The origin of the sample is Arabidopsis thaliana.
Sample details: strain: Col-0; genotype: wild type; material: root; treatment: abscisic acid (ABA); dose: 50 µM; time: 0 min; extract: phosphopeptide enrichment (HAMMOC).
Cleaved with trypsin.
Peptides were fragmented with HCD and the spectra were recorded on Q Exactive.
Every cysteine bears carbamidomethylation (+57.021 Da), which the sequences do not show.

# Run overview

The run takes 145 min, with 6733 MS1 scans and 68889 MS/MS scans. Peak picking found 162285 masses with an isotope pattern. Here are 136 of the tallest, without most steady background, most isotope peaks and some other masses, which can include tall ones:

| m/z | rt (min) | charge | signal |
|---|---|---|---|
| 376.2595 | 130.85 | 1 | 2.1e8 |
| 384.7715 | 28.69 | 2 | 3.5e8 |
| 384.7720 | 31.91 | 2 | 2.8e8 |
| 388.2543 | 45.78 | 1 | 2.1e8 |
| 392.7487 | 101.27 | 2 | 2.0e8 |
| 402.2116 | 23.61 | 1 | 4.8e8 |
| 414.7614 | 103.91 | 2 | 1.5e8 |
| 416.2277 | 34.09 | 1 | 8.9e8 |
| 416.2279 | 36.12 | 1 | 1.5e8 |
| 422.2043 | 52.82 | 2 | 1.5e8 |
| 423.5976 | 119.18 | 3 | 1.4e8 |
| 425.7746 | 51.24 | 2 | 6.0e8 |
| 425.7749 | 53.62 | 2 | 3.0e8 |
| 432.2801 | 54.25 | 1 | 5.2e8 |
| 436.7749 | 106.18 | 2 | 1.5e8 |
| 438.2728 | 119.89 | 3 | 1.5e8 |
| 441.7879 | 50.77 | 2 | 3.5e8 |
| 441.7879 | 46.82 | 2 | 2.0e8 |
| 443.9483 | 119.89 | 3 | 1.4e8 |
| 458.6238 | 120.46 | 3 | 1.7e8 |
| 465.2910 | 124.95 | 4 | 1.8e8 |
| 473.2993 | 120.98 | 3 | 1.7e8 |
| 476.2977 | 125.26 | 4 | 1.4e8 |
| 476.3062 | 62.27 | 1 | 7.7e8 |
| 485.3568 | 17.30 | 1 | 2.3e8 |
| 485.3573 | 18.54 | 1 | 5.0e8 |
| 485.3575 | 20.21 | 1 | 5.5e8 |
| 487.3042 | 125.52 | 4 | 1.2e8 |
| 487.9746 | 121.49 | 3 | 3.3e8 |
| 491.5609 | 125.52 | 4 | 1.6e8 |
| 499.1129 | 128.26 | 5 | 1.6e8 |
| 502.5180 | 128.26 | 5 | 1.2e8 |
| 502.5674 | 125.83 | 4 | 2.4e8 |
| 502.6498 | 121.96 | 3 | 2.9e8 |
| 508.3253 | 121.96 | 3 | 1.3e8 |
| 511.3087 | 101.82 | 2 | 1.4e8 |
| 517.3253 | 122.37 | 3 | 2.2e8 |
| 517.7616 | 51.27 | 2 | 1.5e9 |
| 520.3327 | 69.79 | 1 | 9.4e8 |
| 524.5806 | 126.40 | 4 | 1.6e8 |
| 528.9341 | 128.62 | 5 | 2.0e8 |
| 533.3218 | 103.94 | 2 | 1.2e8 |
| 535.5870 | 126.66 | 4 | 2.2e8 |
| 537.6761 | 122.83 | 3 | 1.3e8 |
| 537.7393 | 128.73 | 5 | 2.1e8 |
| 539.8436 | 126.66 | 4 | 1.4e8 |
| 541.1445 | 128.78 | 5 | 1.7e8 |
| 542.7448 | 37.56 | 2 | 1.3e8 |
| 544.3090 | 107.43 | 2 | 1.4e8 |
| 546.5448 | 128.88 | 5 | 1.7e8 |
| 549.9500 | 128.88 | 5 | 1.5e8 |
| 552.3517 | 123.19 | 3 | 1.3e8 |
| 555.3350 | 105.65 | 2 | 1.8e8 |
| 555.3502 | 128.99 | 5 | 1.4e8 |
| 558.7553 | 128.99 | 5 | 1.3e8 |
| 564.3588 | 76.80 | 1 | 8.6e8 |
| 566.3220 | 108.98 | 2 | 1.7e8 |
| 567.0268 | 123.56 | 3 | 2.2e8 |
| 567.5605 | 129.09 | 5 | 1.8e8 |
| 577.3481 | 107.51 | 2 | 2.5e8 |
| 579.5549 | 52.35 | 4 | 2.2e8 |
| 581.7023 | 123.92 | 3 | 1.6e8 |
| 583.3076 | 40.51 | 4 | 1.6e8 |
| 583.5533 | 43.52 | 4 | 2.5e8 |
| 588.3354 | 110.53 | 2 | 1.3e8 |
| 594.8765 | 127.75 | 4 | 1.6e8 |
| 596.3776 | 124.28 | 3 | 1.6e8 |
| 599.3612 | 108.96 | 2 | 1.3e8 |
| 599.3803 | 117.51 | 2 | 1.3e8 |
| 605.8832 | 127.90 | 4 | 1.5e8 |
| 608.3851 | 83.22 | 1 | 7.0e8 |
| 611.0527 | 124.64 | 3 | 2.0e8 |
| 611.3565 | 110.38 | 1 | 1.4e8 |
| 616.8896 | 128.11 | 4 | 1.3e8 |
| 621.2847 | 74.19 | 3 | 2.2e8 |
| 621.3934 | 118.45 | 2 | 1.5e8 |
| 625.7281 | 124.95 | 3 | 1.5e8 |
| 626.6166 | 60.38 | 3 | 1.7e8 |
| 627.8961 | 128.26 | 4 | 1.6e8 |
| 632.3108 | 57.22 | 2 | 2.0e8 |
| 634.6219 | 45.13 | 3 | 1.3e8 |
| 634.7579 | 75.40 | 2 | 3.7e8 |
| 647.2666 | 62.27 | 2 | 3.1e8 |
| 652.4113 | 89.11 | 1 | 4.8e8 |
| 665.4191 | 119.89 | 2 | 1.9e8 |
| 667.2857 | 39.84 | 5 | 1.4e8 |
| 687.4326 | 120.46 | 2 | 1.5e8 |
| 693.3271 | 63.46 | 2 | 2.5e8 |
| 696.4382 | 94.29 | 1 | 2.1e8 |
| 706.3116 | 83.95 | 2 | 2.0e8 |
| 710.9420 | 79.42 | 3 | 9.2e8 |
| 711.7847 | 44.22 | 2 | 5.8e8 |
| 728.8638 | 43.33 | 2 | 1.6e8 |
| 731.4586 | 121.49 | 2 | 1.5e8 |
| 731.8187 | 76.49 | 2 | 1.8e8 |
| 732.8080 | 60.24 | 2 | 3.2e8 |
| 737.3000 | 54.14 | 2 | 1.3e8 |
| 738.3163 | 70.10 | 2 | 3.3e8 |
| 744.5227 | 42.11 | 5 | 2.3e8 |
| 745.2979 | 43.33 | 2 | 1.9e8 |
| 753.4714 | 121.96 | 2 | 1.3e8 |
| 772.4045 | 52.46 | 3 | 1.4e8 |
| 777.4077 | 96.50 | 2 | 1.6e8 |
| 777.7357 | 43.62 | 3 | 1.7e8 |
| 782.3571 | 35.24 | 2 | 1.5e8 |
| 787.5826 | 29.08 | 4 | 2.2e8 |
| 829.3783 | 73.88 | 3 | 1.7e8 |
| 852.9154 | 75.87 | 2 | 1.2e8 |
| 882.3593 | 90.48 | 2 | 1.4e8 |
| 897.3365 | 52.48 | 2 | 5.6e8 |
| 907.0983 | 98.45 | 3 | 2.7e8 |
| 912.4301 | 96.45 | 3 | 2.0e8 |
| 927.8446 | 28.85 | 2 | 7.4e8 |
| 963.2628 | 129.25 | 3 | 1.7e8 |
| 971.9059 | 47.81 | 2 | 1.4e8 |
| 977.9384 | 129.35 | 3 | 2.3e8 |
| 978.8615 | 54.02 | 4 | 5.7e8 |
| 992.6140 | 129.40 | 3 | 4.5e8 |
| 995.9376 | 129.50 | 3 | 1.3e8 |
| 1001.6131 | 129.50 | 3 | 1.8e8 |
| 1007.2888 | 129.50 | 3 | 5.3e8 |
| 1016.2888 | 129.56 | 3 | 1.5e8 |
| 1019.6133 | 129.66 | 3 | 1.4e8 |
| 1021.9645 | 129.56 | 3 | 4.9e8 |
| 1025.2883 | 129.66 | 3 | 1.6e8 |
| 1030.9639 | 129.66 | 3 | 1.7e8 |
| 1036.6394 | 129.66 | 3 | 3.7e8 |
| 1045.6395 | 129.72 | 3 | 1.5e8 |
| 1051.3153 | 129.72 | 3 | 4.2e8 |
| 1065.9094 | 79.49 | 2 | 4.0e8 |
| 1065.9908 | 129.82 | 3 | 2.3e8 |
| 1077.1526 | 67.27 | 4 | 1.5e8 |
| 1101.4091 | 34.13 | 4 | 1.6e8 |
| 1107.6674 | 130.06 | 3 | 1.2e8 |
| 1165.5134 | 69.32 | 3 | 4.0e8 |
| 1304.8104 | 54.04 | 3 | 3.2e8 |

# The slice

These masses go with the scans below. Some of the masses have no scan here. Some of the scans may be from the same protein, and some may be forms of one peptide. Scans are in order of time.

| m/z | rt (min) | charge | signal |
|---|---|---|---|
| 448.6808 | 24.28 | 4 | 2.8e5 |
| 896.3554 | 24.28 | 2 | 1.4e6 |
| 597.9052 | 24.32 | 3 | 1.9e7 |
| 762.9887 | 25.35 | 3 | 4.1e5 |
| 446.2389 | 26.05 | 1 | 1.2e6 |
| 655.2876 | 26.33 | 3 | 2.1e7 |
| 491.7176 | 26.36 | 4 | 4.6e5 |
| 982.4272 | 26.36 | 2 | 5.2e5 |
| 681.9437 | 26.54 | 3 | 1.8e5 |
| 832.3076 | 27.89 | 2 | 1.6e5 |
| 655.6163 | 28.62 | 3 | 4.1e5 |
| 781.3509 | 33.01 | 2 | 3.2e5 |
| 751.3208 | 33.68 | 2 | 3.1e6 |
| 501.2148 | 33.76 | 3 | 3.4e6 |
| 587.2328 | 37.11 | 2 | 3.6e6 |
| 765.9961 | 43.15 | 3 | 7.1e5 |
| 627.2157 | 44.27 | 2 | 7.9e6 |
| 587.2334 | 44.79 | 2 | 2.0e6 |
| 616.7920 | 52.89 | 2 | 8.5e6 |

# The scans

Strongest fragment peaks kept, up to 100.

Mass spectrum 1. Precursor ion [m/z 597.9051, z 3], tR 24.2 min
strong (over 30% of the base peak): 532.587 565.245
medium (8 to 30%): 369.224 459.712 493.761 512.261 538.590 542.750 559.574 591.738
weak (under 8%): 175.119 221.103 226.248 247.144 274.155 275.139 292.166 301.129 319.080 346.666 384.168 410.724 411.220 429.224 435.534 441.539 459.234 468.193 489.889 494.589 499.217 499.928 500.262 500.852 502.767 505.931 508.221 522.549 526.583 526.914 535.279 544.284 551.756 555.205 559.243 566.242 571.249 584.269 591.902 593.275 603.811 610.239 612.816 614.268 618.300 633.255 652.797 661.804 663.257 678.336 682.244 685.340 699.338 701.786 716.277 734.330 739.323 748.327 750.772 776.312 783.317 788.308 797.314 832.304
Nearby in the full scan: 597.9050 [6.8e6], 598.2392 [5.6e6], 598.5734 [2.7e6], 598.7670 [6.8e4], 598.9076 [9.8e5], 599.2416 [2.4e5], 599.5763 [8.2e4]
Sequence: KYHT(ph)PS(ph)PERS(ph)PPR - 0.99
From: Peptidyl-prolyl cis-trans isomerase CYP63 (CYP63, Q9LY75)
Fragment annotation:
- y1, 175.119
- y3, 369.224
- y5²⁺, 346.666
- y7²⁺, 459.712
- y9²⁺, 591.738
- y10²⁺, 682.244
- y11²⁺, 750.772
- y11³⁺, 500.852
- y12²⁺, 832.304
- y12³⁺, 555.205
- b2, 292.166
- b3, 429.224
- b4, 610.239
- y7-H3PO4²⁺, 410.724
- y9-H3PO4²⁺, 542.750
- y10-H3PO4²⁺, 633.255
- y11-H3PO4²⁺, 701.786
- y12-H3PO4²⁺, 783.317
- b2-H2O, 274.155
- b2-NH3, 275.139
- b4-H3PO4, 512.261
- b6-H3PO4, 776.312
- b10-H3PO4²⁺, 663.257
- precursor-H3PO4³⁺, 565.245
- precursor-H2O³⁺, 591.902
- int YH, 301.129
- int HT(ph), 319.080

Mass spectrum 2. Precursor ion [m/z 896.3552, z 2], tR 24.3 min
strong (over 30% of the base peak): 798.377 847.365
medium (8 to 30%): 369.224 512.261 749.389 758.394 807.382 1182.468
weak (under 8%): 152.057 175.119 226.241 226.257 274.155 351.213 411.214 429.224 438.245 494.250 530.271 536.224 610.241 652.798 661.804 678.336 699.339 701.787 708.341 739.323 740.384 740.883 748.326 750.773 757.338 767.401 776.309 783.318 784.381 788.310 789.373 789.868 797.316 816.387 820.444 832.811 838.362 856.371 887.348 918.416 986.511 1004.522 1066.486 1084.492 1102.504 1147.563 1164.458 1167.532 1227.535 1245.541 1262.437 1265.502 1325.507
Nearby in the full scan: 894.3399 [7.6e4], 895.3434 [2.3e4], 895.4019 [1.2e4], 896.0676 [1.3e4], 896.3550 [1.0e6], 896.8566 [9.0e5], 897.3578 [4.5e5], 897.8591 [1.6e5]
The same neutral mass as scan 1, in a different charge state and at about the same time. Recurring here: that scan's b3, b4, y1, y3 and y11²⁺.
Sequence: KYHT(ph)PS(ph)PERS(ph)PPR - 0.99
From: Peptidyl-prolyl cis-trans isomerase CYP63 (CYP63, Q9LY75)
Fragment annotation:
- y1, 175.119
- y3, 369.224
- y4, 536.224
- y7, 918.416
- y9, 1182.468
- y11²⁺, 750.773
- b3, 429.224
- b4, 610.241
- y3-H2O, 351.213
- y4-H3PO4, 438.245
- y7-H3PO4, 820.444
- y9-H3PO4, 1084.492
- y9-H2O, 1164.458
- y10-H3PO4, 1265.502
- y11-H3PO4²⁺, 701.787
- y12-H3PO4²⁺, 783.318
- b2-H2O, 274.155
- b3-H2O, 411.214
- b4-H3PO4, 512.261
- b6-H3PO4, 776.309
- b10-H3PO4, 1325.507
- precursor-H3PO4²⁺, 847.365
- precursor-H2O²⁺, 887.348

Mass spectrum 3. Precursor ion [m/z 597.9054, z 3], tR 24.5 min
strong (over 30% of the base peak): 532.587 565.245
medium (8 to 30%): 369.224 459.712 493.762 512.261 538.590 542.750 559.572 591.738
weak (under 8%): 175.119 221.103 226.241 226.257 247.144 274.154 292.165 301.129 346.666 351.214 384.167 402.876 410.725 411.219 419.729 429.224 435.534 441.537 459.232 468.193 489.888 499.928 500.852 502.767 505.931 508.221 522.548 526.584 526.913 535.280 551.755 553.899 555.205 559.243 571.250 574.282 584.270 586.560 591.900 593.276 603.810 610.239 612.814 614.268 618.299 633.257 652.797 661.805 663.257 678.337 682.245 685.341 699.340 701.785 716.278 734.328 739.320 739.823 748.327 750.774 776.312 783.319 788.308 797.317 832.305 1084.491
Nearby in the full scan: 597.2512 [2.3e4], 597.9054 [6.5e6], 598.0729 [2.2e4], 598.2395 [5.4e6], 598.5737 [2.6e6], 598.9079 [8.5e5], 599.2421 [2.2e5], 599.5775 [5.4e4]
The same precursor as scan 1 and at about the same time. Recurring here: scan 1's y5²⁺, y7²⁺, y9²⁺, y10²⁺, y11²⁺, y11³⁺, y12²⁺ and y12³⁺.
Sequence: KYHT(ph)PS(ph)PERS(ph)PPR - 0.99
From: Peptidyl-prolyl cis-trans isomerase CYP63 (CYP63, Q9LY75)
Fragment annotation:
- y1, 175.119
- y3, 369.224
- y5²⁺, 346.666
- y7²⁺, 459.712
- y9²⁺, 591.738
- y10²⁺, 682.245
- y11²⁺, 750.774
- y11³⁺, 500.852
- y12²⁺, 832.305
- y12³⁺, 555.205
- b2, 292.165
- b3, 429.224
- b4, 610.239
- y3-H2O, 351.214
- y7-H3PO4²⁺, 410.725
- y9-H3PO4, 1084.491
- y9-H3PO4²⁺, 542.750
- y10-H3PO4²⁺, 633.257
- y11-H3PO4²⁺, 701.785
- y12-H3PO4²⁺, 783.319
- b2-H2O, 274.154
- b4-H3PO4, 512.261
- b6-H3PO4, 776.312
- b10-H3PO4²⁺, 663.257
- precursor-H3PO4³⁺, 565.245
- precursor-H2O³⁺, 591.900
- int YH, 301.129

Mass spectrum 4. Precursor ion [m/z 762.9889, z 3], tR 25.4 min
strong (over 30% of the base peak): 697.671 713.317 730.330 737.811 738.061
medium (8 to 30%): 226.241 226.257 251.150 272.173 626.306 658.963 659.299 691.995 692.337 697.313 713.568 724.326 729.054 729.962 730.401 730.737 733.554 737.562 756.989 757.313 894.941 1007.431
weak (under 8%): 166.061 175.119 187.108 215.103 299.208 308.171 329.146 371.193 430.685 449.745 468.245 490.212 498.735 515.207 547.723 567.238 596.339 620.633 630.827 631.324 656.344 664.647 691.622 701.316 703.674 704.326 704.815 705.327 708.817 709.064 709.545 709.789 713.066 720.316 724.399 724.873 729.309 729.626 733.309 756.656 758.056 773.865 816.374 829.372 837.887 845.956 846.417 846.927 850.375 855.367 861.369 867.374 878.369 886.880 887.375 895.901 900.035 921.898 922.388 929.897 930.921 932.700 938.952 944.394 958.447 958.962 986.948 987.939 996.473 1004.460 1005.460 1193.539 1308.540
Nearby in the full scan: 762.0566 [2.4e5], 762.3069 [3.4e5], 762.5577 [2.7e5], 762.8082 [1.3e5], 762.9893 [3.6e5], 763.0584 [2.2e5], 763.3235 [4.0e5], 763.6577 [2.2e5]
Sequence: VDNADQHANLDDSVKS(ph)RS(ph)R - 0.55 or VDNADQHANLDDS(ph)VKS(ph)RSR - 0.25 or VDNADQHANLDDS(ph)VKSRS(ph)R - 0.20
Same sequence; the site is what is uncertain.
From: Peptidyl-prolyl cis-trans isomerase CYP63 (CYP63, Q9LY75)
Fragment annotation (first sequence):
- y1, 175.119
- y7²⁺, 490.212
- y8²⁺, 547.723
- y14²⁺, 886.880
- y15²⁺, 944.394
- y17³⁺, 691.622
- y18³⁺, 729.962
- b2, 215.103
- b3, 329.146
- b5, 515.207
- b11, 1193.539
- b12, 1308.540
- y4-H3PO4, 567.238
- y8-H3PO4, 996.473
- y8-H3PO4²⁺, 498.735
- y11-H2O²⁺, 709.789
- y12-H3PO4²⁺, 705.327
- y13-H3PO4²⁺, 773.865
- y14-H3PO4²⁺, 837.887
- y14-NH3²⁺, 878.369
- y16-H3PO4²⁺, 930.921
- y17-H3PO4²⁺, 987.939
- a2, 187.108
- precursor-H3PO4³⁺, 730.330
- precursor-H2O³⁺, 756.989
- precursor-NH3³⁺, 757.313
- y14²⁺ isotope, 887.375

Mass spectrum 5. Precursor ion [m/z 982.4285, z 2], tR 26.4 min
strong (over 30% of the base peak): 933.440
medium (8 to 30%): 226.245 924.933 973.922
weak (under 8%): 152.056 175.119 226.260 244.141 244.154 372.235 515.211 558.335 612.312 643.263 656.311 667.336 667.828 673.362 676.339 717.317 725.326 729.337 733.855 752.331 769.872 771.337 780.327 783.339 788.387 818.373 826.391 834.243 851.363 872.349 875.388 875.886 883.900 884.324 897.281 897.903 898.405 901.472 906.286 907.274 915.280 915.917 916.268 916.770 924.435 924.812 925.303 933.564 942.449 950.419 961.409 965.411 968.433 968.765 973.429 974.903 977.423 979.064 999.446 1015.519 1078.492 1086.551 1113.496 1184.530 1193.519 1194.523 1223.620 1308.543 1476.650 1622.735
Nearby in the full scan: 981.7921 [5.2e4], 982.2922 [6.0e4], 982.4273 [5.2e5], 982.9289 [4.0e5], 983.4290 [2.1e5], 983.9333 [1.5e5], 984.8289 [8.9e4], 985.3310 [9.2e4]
Sequence: VDNADQHANLDDSVKS(ph)R - 0.98
From: Peptidyl-prolyl cis-trans isomerase CYP63 (CYP63, Q9LY75)
Fragment annotation:
- y1, 175.119
- y5, 656.311
- y6, 771.337
- y8, 999.446
- y9, 1113.496
- y10, 1184.530
- y12²⁺, 725.326
- y15²⁺, 875.388
- b5, 515.211
- b6, 643.263
- b7, 780.327
- b8, 851.363
- b9, 965.411
- b10, 1078.492
- b11, 1193.519
- b12, 1308.543
- b15, 1622.735
- y2-H3PO4, 244.141
- y3-H3PO4, 372.235
- y5-H3PO4, 558.335
- y6-H3PO4, 673.362
- y7-H3PO4, 788.387
- y8-H3PO4, 901.472
- y9-H3PO4, 1015.519
- y10-H3PO4, 1086.551
- y11-H3PO4, 1223.620
- y11-H3PO4²⁺, 612.312
- y12-H3PO4²⁺, 676.339
- y13-H3PO4²⁺, 733.855
- y15-H3PO4²⁺, 826.391
- y16-H3PO4²⁺, 883.900
- b14-H2O, 1476.650
- a7, 752.331
- precursor-H3PO4²⁺, 933.440
- precursor-H2O²⁺, 973.429
- precursor-NH3²⁺, 973.922
- y15²⁺ isotope, 875.886
- b11 isotope, 1194.523

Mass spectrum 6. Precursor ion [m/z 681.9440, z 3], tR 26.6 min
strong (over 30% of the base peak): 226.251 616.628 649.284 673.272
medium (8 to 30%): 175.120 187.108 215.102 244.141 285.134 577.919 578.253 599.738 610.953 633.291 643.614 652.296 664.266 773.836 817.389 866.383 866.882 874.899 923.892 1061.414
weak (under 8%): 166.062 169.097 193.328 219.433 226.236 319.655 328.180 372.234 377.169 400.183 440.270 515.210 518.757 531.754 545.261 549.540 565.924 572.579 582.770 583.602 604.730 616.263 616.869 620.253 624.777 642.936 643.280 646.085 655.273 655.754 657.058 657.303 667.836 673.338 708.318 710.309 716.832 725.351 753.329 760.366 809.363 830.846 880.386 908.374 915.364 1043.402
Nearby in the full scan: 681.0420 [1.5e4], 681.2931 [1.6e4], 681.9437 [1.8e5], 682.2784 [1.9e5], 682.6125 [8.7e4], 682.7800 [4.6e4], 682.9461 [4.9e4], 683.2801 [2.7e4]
Relative to scan 5, the neutral mass is about 79.97 Da heavier. The peaks in common include that scan's b5 and y1. Moved by the same mass, divided by the ion's charge: scan 5's y15²⁺ to 915.364.
Sequence: VDNADQHANLDDS(ph)VKS(ph)R - 0.99
From: Peptidyl-prolyl cis-trans isomerase CYP63 (CYP63, Q9LY75)
Fragment annotation:
- y1, 175.120
- y15²⁺, 915.364
- b2, 215.102
- b4, 400.183
- b5, 515.210
- y2-H3PO4, 244.141
- y3-H3PO4, 372.234
- y5-H3PO4²⁺, 319.655
- y6-H3PO4, 753.329
- y6-H3PO4²⁺, 377.169
- y8-H2O, 1061.414
- y11-H3PO4²⁺, 652.296
- y13-H3PO4²⁺, 773.836
- y14-H3PO4²⁺, 809.363
- y15-H3PO4²⁺, 866.383
- y16-H3PO4²⁺, 923.892
- a2, 187.108
- precursor-H3PO4³⁺, 649.284
- y15-H3PO4²⁺ isotope, 866.882

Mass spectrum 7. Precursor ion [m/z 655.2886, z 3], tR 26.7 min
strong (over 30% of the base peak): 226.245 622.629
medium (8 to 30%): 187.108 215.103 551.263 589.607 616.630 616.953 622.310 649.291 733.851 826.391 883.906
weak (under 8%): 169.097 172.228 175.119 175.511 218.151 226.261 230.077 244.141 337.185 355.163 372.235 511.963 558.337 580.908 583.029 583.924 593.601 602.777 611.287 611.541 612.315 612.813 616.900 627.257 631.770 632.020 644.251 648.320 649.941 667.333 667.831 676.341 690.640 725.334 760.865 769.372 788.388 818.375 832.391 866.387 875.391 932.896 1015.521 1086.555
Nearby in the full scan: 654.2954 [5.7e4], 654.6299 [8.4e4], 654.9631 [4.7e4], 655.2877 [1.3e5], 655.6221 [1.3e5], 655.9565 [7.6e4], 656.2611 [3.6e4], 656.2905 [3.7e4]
Same neutral mass as scan 5, in a different charge state and at about the same time. The peaks in common include that scan's y1, y12²⁺ and y15²⁺.
Sequence: VDNADQHANLDDSVKS(ph)R - 0.95
From: Peptidyl-prolyl cis-trans isomerase CYP63 (CYP63, Q9LY75)
Fragment annotation:
- y1, 175.119
- y12²⁺, 725.334
- y14²⁺, 818.375
- y15²⁺, 875.391
- y15³⁺, 583.924
- y16²⁺, 932.896
- b2, 215.103
- y2-H3PO4, 244.141
- y3-H3PO4, 372.235
- y4-H2O, 551.263
- y5-H3PO4, 558.337
- y6-H3PO4²⁺, 337.185
- y7-H3PO4, 788.388
- y9-H3PO4, 1015.521
- y10-H3PO4, 1086.555
- y11-H3PO4²⁺, 612.315
- y12-H3PO4²⁺, 676.341
- y13-H3PO4²⁺, 733.851
- y14-H3PO4²⁺, 769.372
- y15-H3PO4²⁺, 826.391
- y15-H2O²⁺, 866.387
- y16-H3PO4²⁺, 883.906
- a2, 187.108
- precursor-H3PO4³⁺, 622.629
- precursor-H2O³⁺, 649.291
- int DN, 230.077
- y11-H3PO4²⁺ isotope, 612.813

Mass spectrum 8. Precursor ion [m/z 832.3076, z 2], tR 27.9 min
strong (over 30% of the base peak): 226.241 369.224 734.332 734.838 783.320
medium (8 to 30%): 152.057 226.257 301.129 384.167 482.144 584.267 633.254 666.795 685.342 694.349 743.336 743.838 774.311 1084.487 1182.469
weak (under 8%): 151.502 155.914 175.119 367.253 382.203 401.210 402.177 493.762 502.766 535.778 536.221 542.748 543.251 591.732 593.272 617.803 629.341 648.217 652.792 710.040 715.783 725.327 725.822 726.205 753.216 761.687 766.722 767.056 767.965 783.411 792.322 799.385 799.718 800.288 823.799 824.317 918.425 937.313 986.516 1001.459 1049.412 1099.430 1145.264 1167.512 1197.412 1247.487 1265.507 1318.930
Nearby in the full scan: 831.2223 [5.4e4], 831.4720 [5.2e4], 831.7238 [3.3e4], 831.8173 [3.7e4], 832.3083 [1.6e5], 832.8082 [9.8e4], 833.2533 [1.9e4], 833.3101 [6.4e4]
Relative to scan 1, the neutral mass is about 128.09 Da lighter. Recurring here: scan 1's y1, y3 and y9²⁺. Moved by the same mass: scan 1's b3 to 301.129 (b2 here), b4 to 482.144 (b3 here).
Sequence: YHT(ph)PS(ph)PERS(ph)PPR - 0.99
From: Peptidyl-prolyl cis-trans isomerase CYP63 (CYP63, Q9LY75)
Fragment annotation:
- y1, 175.119
- y3, 369.224
- y4, 536.221
- y7, 918.425
- y9, 1182.469
- y9²⁺, 591.732
- b2, 301.129
- b3, 482.144
- y6-H2O²⁺, 402.177
- y9-H3PO4, 1084.487
- y9-H3PO4²⁺, 542.748
- y10-H3PO4, 1265.507
- y10-H3PO4²⁺, 633.254
- b3-H3PO4, 384.167
- b5-H3PO4, 648.217
- b9-H3PO4, 1197.412
- precursor-H3PO4²⁺, 783.320
- precursor-NH3²⁺, 823.799
- y9-H3PO4²⁺ isotope, 543.251

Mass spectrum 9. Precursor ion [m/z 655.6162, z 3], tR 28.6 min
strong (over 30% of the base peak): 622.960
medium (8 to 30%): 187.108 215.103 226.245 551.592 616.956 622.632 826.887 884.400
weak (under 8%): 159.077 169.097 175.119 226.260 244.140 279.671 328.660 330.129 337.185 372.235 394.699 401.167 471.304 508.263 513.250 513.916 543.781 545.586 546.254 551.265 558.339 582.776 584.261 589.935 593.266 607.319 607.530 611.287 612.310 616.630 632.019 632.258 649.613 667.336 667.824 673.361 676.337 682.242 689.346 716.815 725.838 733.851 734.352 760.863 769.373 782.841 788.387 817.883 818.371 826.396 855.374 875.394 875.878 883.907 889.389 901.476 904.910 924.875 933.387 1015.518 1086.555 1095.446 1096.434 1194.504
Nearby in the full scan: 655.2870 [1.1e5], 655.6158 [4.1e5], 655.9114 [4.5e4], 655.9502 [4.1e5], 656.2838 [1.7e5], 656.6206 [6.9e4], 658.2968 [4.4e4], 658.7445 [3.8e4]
Relative to scan 7, the neutral mass is about 0.98 Da heavier. Shared peaks include scan 7's b2 and y1. Shifted by that mass, divided by the ion's charge: scan 7's y15²⁺ to 875.878, y16²⁺ to 933.387.
Sequence: VDN(deam)ADQHANLDDS(ph)VKSR - 0.90
From: Peptidyl-prolyl cis-trans isomerase CYP63 (CYP63, Q9LY75)
Fragment annotation:
- y1, 175.119
- y5²⁺, 328.660
- y13²⁺, 782.841
- y15²⁺, 875.878
- y16²⁺, 933.387
- b2, 215.103
- b3, 330.129
- b4, 401.167
- b11, 1194.504
- y2-H2O, 244.140
- y3-H2O, 372.235
- y4-H2O, 471.304
- y5-H3PO4, 558.339
- y5-H3PO4²⁺, 279.671
- y6-H3PO4, 673.361
- y6-H3PO4²⁺, 337.185
- y7-H3PO4, 788.387
- y7-H3PO4²⁺, 394.699
- y8-H3PO4, 901.476
- y9-H3PO4, 1015.518
- y9-H3PO4²⁺, 508.263
- y10-H3PO4, 1086.555
- y10-H3PO4²⁺, 543.781
- y10-NH3²⁺, 584.261
- y11-H3PO4²⁺, 612.310
- y12-H3PO4²⁺, 676.337
- y12-NH3²⁺, 716.815
- y13-H3PO4²⁺, 733.851
- y14-H3PO4²⁺, 769.373
- y15-H3PO4²⁺, 826.887
- y16-H3PO4²⁺, 884.400
- y16-NH3²⁺, 924.875
- a2, 187.108
- precursor-H3PO4³⁺, 622.960
- precursor-H2O³⁺, 649.613
- y13-H3PO4²⁺ isotope, 734.352

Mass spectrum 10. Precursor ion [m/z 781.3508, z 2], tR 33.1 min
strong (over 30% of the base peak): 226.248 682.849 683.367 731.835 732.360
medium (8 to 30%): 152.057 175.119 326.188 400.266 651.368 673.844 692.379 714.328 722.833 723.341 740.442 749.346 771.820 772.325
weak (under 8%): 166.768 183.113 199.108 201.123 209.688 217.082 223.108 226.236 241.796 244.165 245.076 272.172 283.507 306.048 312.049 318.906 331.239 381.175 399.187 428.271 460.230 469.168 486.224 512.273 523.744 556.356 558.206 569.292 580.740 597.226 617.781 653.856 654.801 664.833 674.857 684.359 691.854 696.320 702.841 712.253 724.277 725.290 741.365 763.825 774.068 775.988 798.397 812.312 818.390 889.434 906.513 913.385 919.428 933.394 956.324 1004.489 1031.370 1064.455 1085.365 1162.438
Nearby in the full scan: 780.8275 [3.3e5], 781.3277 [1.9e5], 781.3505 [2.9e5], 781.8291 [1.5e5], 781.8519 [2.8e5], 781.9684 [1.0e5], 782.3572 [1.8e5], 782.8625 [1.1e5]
Sequence: SFRS(ph)PS(ph)PSGVPKR - 0.55 or S(ph)FRSPS(ph)PSGVPKR - 0.30
Same sequence; the site is what is uncertain.
From: Peptidyl-prolyl cis-trans isomerase CYP63 (CYP63, Q9LY75)
Fragment annotation (first sequence):
- y1, 175.119
- y3, 400.266
- y5, 556.356
- y7, 740.442
- y9, 1004.489
- b4, 558.206
- b10, 1162.438
- y8-H2O, 889.434
- y9-H3PO4, 906.513
- b4-H3PO4, 460.230
- b6-H3PO4, 724.277
- b10-H3PO4, 1064.455
- precursor-H3PO4²⁺, 732.360

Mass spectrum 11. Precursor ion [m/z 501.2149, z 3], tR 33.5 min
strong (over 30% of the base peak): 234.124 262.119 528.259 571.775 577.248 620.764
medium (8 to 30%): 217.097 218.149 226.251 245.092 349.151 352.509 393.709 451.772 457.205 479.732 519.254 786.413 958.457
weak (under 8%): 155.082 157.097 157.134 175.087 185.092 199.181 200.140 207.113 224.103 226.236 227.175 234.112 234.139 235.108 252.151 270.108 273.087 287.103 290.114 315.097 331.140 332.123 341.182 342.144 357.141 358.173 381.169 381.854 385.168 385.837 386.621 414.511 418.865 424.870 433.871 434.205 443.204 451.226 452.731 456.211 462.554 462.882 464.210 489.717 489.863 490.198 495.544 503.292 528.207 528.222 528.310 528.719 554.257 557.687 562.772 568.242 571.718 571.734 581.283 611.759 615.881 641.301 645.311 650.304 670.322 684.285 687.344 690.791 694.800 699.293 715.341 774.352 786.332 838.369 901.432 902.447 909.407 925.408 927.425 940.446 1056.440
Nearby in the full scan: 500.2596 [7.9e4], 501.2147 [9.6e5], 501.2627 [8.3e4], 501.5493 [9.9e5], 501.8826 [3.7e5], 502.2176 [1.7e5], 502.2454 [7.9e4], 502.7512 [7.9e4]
Sequence: NFSPGDVS(ph)DREAK - 0.99
From: Peptidyl-prolyl cis-trans isomerase CYP63 (CYP63, Q9LY75)
Fragment annotation:
- y2, 218.149
- y4, 503.292
- y4²⁺, 252.151
- y9, 1056.440
- y9²⁺, 528.719
- y10²⁺, 577.248
- y10³⁺, 385.168
- y11²⁺, 620.764
- b2, 262.119
- b3, 349.151
- y2-H2O, 200.140
- y6-H3PO4, 687.344
- y7-H3PO4, 786.413
- y7-H3PO4²⁺, 393.709
- y8-H3PO4, 901.432
- y8-H3PO4²⁺, 451.226
- y9-H3PO4, 958.457
- y9-H3PO4²⁺, 479.732
- y10-H3PO4²⁺, 528.259
- y10-H2O²⁺, 568.242
- y11-H3PO4²⁺, 571.775
- y11-H2O²⁺, 611.759
- y12-H3PO4²⁺, 645.311
- b2-NH3, 245.092
- b3-H2O, 331.140
- b3-NH3, 332.123
- b8-H3PO4, 786.332
- a2, 234.124
- precursor-NH3³⁺, 495.544
- int PG, 155.082
- int SP-CO, 157.097
- int SP, 185.092
- int FS-CO, 207.113
- int FS-H2O, 217.097
- int FS, 235.108
- int PGD, 270.108
- int SPGD, 357.141

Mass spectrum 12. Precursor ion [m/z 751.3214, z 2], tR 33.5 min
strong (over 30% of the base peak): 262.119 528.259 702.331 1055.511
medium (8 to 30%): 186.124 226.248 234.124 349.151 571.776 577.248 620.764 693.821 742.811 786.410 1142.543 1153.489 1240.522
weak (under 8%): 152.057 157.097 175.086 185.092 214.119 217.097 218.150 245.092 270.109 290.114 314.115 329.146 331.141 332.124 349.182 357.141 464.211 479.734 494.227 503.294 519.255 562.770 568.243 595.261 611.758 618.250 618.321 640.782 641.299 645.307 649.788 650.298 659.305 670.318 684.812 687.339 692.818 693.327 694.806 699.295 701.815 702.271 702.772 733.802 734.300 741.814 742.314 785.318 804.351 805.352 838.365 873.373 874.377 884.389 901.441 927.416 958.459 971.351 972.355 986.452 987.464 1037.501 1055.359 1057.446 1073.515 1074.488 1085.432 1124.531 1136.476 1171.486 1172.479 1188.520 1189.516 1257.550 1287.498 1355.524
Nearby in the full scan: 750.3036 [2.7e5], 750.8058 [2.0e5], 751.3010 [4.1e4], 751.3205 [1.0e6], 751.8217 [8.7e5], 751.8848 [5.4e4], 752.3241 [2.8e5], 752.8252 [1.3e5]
The same neutral mass as scan 11, at another charge and at about the same time. The peaks in common include that scan's b2, b3, y2, y4, y10²⁺ and y11²⁺.
Sequence: NFSPGDVS(ph)DREAK - 0.99
From: Peptidyl-prolyl cis-trans isomerase CYP63 (CYP63, Q9LY75)
Fragment annotation:
- y2, 218.150
- y4, 503.294
- y5, 618.321
- y6, 785.318
- y7, 884.389
- y10, 1153.489
- y10²⁺, 577.248
- y11, 1240.522
- y11²⁺, 620.764
- b2, 262.119
- b3, 349.151
- b6, 618.250
- b12, 1355.524
- y6-H3PO4, 687.339
- y7-H3PO4, 786.410
- y8-H3PO4, 901.441
- y9-H3PO4, 958.459
- y9-H3PO4²⁺, 479.734
- y10-H3PO4, 1055.511
- y10-H3PO4²⁺, 528.259
- y10-H2O²⁺, 568.243
- y11-H3PO4, 1142.543
- y11-H3PO4²⁺, 571.776
- y11-H2O²⁺, 611.758
- y12-H3PO4²⁺, 645.307
- b2-NH3, 245.092
- b3-H2O, 331.141
- b3-NH3, 332.124
- b12-H3PO4, 1257.550
- a2, 234.124
- precursor-H3PO4²⁺, 702.331
- precursor-H2O²⁺, 742.314
- precursor-NH3²⁺, 742.811
- int SP-CO, 157.097
- int SP, 185.092
- int PGD, 270.109
- int SPGD, 357.141

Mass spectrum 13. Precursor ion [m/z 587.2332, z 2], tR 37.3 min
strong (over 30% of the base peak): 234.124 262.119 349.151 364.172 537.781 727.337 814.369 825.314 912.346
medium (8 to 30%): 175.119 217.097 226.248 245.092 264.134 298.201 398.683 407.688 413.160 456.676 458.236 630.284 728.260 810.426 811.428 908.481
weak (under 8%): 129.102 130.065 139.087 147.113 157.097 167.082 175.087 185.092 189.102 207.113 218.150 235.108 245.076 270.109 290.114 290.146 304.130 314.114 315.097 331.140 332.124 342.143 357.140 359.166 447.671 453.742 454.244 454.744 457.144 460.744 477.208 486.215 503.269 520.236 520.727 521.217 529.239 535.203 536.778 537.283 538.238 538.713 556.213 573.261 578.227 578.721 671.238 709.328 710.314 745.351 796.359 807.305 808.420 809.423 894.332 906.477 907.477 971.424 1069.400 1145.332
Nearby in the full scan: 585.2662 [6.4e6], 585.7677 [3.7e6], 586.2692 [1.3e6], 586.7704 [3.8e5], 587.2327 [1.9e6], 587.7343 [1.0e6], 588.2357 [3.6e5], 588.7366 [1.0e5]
Compared with scan 11, this peptide measures about 328.17 Da lighter. The peaks in common include that scan's b2 and b3. Shifted by that mass, divided by the ion's charge: scan 11's y4 to 175.119 (y1 here), y9 to 728.260 (y6 here), y10²⁺ to 413.160 (y7²⁺ here), y11²⁺ to 456.676 (y8²⁺ here).
Sequence: NFSPGDVS(ph)DR - 0.99
From: Peptidyl-prolyl cis-trans isomerase CYP63 (CYP63, Q9LY75)
Fragment annotation:
- y1, 175.119
- y2, 290.146
- y3, 457.144
- y4, 556.213
- y5, 671.238
- y6, 728.260
- y7, 825.314
- y7²⁺, 413.160
- y8, 912.346
- y8²⁺, 456.676
- b2, 262.119
- b3, 349.151
- y3-H3PO4, 359.166
- y4-H3PO4, 458.236
- y5-H3PO4, 573.261
- y6-H3PO4, 630.284
- y7-H3PO4, 727.337
- y7-H2O, 807.305
- y7-H3PO4²⁺, 364.172
- y8-H3PO4, 814.369
- y8-H2O, 894.332
- y8-H3PO4²⁺, 407.688
- y8-H2O²⁺, 447.671
- b2-NH3, 245.092
- b3-H2O, 331.140
- b3-NH3, 332.124
- a2, 234.124
- precursor-H3PO4²⁺, 538.238
- precursor-H2O²⁺, 578.227
- precursor-NH3²⁺, 578.721
- int SP-CO, 157.097
- int SP-H2O, 167.082
- int SP, 185.092
- int FS-CO, 207.113
- int FS-H2O, 217.097
- int FS, 235.108
- int PGD, 270.109
- int SPGD, 357.140

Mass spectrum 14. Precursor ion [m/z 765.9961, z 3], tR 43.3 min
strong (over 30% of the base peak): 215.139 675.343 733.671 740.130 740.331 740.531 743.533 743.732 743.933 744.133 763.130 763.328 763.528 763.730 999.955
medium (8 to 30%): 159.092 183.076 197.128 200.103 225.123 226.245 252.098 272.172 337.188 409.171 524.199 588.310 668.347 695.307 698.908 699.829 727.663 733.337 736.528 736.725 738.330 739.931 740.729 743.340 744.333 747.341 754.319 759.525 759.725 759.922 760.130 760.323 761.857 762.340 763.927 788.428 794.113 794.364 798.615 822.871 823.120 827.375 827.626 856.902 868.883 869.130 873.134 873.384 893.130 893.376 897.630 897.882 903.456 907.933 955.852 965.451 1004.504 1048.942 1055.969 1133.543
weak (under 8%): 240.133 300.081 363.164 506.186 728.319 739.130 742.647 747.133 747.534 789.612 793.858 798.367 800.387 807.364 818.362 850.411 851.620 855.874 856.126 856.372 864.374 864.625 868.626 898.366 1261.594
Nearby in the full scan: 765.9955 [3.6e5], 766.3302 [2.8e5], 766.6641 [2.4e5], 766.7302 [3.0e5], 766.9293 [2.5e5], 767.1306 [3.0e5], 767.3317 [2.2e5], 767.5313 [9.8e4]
Sequence: AQS(ph)DDTSLHQETDISSTQPR - 0.95
From: Transcription repressor KAN1 (KAN1, Q93WJ9)
Fragment annotation:
- y2, 272.172
- y5, 588.310
- y6, 675.343
- y7, 788.428
- y8, 903.456
- y9, 1004.504
- y10, 1133.543
- y11, 1261.594
- y12²⁺, 699.829
- y15²⁺, 850.411
- y16²⁺, 907.933
- y17²⁺, 965.451
- y18²⁺, 1048.942
- b2, 200.103
- b16²⁺, 898.366
- y18-H3PO4²⁺, 999.955
- b2-NH3, 183.076
- b14-H3PO4²⁺, 762.340
- precursor-H3PO4³⁺, 733.337
- precursor-NH3³⁺, 760.323
- precursor-H3PO4³⁺ isotope, 733.671

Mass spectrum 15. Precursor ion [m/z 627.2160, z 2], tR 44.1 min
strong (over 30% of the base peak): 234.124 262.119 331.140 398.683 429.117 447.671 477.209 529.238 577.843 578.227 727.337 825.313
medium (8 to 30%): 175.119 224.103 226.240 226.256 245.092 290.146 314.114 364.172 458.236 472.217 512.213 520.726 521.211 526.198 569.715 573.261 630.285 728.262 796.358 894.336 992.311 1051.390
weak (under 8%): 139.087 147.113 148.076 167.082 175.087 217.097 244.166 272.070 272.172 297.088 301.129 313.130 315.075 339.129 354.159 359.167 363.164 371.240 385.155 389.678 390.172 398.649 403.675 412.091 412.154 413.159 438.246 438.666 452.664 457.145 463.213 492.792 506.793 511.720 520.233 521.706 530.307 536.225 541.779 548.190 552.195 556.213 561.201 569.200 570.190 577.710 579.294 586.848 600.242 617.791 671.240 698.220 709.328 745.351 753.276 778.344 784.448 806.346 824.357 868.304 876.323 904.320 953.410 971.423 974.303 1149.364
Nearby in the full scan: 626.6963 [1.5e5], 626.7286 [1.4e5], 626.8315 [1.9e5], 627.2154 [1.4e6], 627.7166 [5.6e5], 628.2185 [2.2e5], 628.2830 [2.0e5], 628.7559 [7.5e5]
Against scan 13, this peptide measures about 79.97 Da heavier. Recurring here: scan 13's y1, y2, y3, y4, y5, y6, y7 and y7²⁺. Moved by the same mass: that scan's b3 to 429.117, y8 to 992.311.
Sequence: NFS(ph)PGDVS(ph)DR - 0.99
From: Peptidyl-prolyl cis-trans isomerase CYP63 (CYP63, Q9LY75)
Fragment annotation:
- y1, 175.119
- y2, 290.146
- y3, 457.145
- y4, 556.213
- y5, 671.240
- y6, 728.262
- y7, 825.313
- y7²⁺, 413.159
- y8, 992.311
- y9²⁺, 570.190
- b2, 262.119
- b3, 429.117
- b6, 698.220
- y3-H3PO4, 359.167
- y4-H3PO4, 458.236
- y5-H3PO4, 573.261
- y6-H3PO4, 630.285
- y7-H3PO4, 727.337
- y7-H3PO4²⁺, 364.172
- y8-H3PO4, 894.336
- y8-H2O, 974.303
- y8-H3PO4²⁺, 447.671
- y9-H3PO4²⁺, 521.211
- b2-NH3, 245.092
- b3-H3PO4, 331.140
- b3-NH3, 412.091
- b6-H3PO4, 600.242
- a2, 234.124
- precursor-H3PO4²⁺, 578.227
- int FS(ph), 315.075

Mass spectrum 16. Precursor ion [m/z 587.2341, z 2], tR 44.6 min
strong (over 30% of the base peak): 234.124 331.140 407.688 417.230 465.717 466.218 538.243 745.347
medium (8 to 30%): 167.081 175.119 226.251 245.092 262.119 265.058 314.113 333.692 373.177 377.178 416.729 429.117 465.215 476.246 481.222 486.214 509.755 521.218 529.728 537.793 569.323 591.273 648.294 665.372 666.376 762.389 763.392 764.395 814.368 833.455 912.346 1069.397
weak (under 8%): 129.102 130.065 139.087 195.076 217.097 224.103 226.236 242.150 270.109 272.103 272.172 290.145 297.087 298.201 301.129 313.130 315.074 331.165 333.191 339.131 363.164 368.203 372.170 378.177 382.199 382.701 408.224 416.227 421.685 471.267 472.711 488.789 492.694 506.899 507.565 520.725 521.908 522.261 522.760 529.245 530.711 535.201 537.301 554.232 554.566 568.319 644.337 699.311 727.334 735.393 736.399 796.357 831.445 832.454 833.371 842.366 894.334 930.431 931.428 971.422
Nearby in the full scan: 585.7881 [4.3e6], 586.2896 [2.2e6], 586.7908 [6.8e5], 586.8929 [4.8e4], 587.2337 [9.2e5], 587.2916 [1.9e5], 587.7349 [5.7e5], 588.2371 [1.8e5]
The same precursor as scan 13, but 7 min later. A modification may sit on another residue here, which would move the fragments between the two sites. Shared peaks include scan 13's b2, y1, y2 and y8.
Sequence: NFS(ph)PGDVSDR - 0.99
From: Peptidyl-prolyl cis-trans isomerase CYP63 (CYP63, Q9LY75)
Fragment annotation:
- y1, 175.119
- y2, 290.145
- y3, 377.178
- y4, 476.246
- y5, 591.273
- y6, 648.294
- y7, 745.347
- y7²⁺, 373.177
- y8, 912.346
- b2, 262.119
- b3, 429.117
- y7-H2O, 727.334
- y8-H3PO4, 814.368
- y8-H2O, 894.334
- y8-H3PO4²⁺, 407.688
- y9-H3PO4²⁺, 481.222
- b2-NH3, 245.092
- b3-H3PO4, 331.140
- b7-H3PO4, 699.311
- a2, 234.124
- precursor-H3PO4²⁺, 538.243
- int S(ph)P, 265.058
- int PGD, 270.109
- int FS(ph), 315.074

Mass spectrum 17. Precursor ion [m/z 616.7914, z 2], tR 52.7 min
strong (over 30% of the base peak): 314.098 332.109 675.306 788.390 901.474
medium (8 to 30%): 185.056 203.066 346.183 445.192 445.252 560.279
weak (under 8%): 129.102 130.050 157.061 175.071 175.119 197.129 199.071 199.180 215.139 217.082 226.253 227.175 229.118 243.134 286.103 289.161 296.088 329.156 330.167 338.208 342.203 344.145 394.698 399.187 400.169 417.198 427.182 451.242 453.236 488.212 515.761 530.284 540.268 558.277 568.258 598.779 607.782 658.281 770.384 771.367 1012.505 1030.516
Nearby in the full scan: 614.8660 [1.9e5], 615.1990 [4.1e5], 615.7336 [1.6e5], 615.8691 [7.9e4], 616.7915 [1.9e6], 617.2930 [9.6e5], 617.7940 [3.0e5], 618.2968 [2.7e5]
Sequence: DSEILDDVGNR - 0.99
From: Imidazole glycerol phosphate synthase hisHF, chloroplastic (HISN4, Q9SZ30)
Fragment annotation:
- y1, 175.119
- y2, 289.161
- y3, 346.183
- y4, 445.252
- y5, 560.279
- y6, 675.306
- y7, 788.390
- y7²⁺, 394.698
- y8, 901.474
- y8²⁺, 451.242
- y9, 1030.516
- y9²⁺, 515.761
- b2, 203.066
- b3, 332.109
- b4, 445.192
- b5, 558.277
- y3-NH3, 329.156
- y6-NH3, 658.281
- y7-H2O, 770.384
- y7-NH3, 771.367
- y9-H2O, 1012.505
- b2-H2O, 185.056
- b3-H2O, 314.098
- b4-H2O, 427.182
- b5-H2O, 540.268
- a2, 175.071
- a4, 417.198
- a5, 530.284
- precursor-H2O²⁺, 607.782
- int SE-H2O, 199.071
- int IL-CO, 199.180
- int EI-CO, 215.139
- int SE, 217.082
- int IL, 227.175
- int LD, 229.118
- int EI, 243.134
- int SEI, 330.167
- int ILD, 342.203
- int LDD, 344.145

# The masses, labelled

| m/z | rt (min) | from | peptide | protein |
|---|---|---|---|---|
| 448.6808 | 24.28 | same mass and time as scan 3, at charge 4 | KYHT(ph)PS(ph)PERS(ph)PPR | CYP63 |
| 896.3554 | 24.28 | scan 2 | KYHT(ph)PS(ph)PERS(ph)PPR | CYP63 |
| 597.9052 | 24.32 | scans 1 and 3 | KYHT(ph)PS(ph)PERS(ph)PPR | CYP63 |
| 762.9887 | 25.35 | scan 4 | VDNADQHANLDDSVKS(ph)RS(ph)R (site uncertain) | CYP63 |
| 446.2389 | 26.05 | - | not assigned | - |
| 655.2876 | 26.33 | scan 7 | VDNADQHANLDDSVKS(ph)R | CYP63 |
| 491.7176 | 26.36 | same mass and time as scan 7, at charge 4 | VDNADQHANLDDSVKS(ph)R | CYP63 |
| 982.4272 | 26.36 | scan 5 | VDNADQHANLDDSVKS(ph)R | CYP63 |
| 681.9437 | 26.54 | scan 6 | VDNADQHANLDDS(ph)VKS(ph)R | CYP63 |
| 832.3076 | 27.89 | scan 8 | YHT(ph)PS(ph)PERS(ph)PPR | CYP63 |
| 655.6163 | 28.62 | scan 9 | VDN(deam)ADQHANLDDS(ph)VKSR | CYP63 |
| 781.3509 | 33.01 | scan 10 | SFRS(ph)PS(ph)PSGVPKR (site uncertain) | CYP63 |
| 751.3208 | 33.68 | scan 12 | NFSPGDVS(ph)DREAK | CYP63 |
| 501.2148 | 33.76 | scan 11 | NFSPGDVS(ph)DREAK | CYP63 |
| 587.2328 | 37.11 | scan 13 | NFSPGDVS(ph)DR | CYP63 |
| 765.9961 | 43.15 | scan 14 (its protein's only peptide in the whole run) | AQS(ph)DDTSLHQETDISSTQPR | KAN1 (rests on one peptide) |
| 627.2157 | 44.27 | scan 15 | NFS(ph)PGDVS(ph)DR | CYP63 |
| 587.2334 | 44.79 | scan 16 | NFS(ph)PGDVSDR | CYP63 |
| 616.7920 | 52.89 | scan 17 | DSEILDDVGNR | HISN4 |

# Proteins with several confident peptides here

- Scans 1, 2, 3, 4, 5, 6, 7, 8, 9, 10, 11, 12, 13, 15 and 16: 7 peptides of Peptidyl-prolyl cis-trans isomerase CYP63 (CYP63, Q9LY75). These scans cover residues 197-209, 325-343, 400-412 and 428-440 of its 570 residues.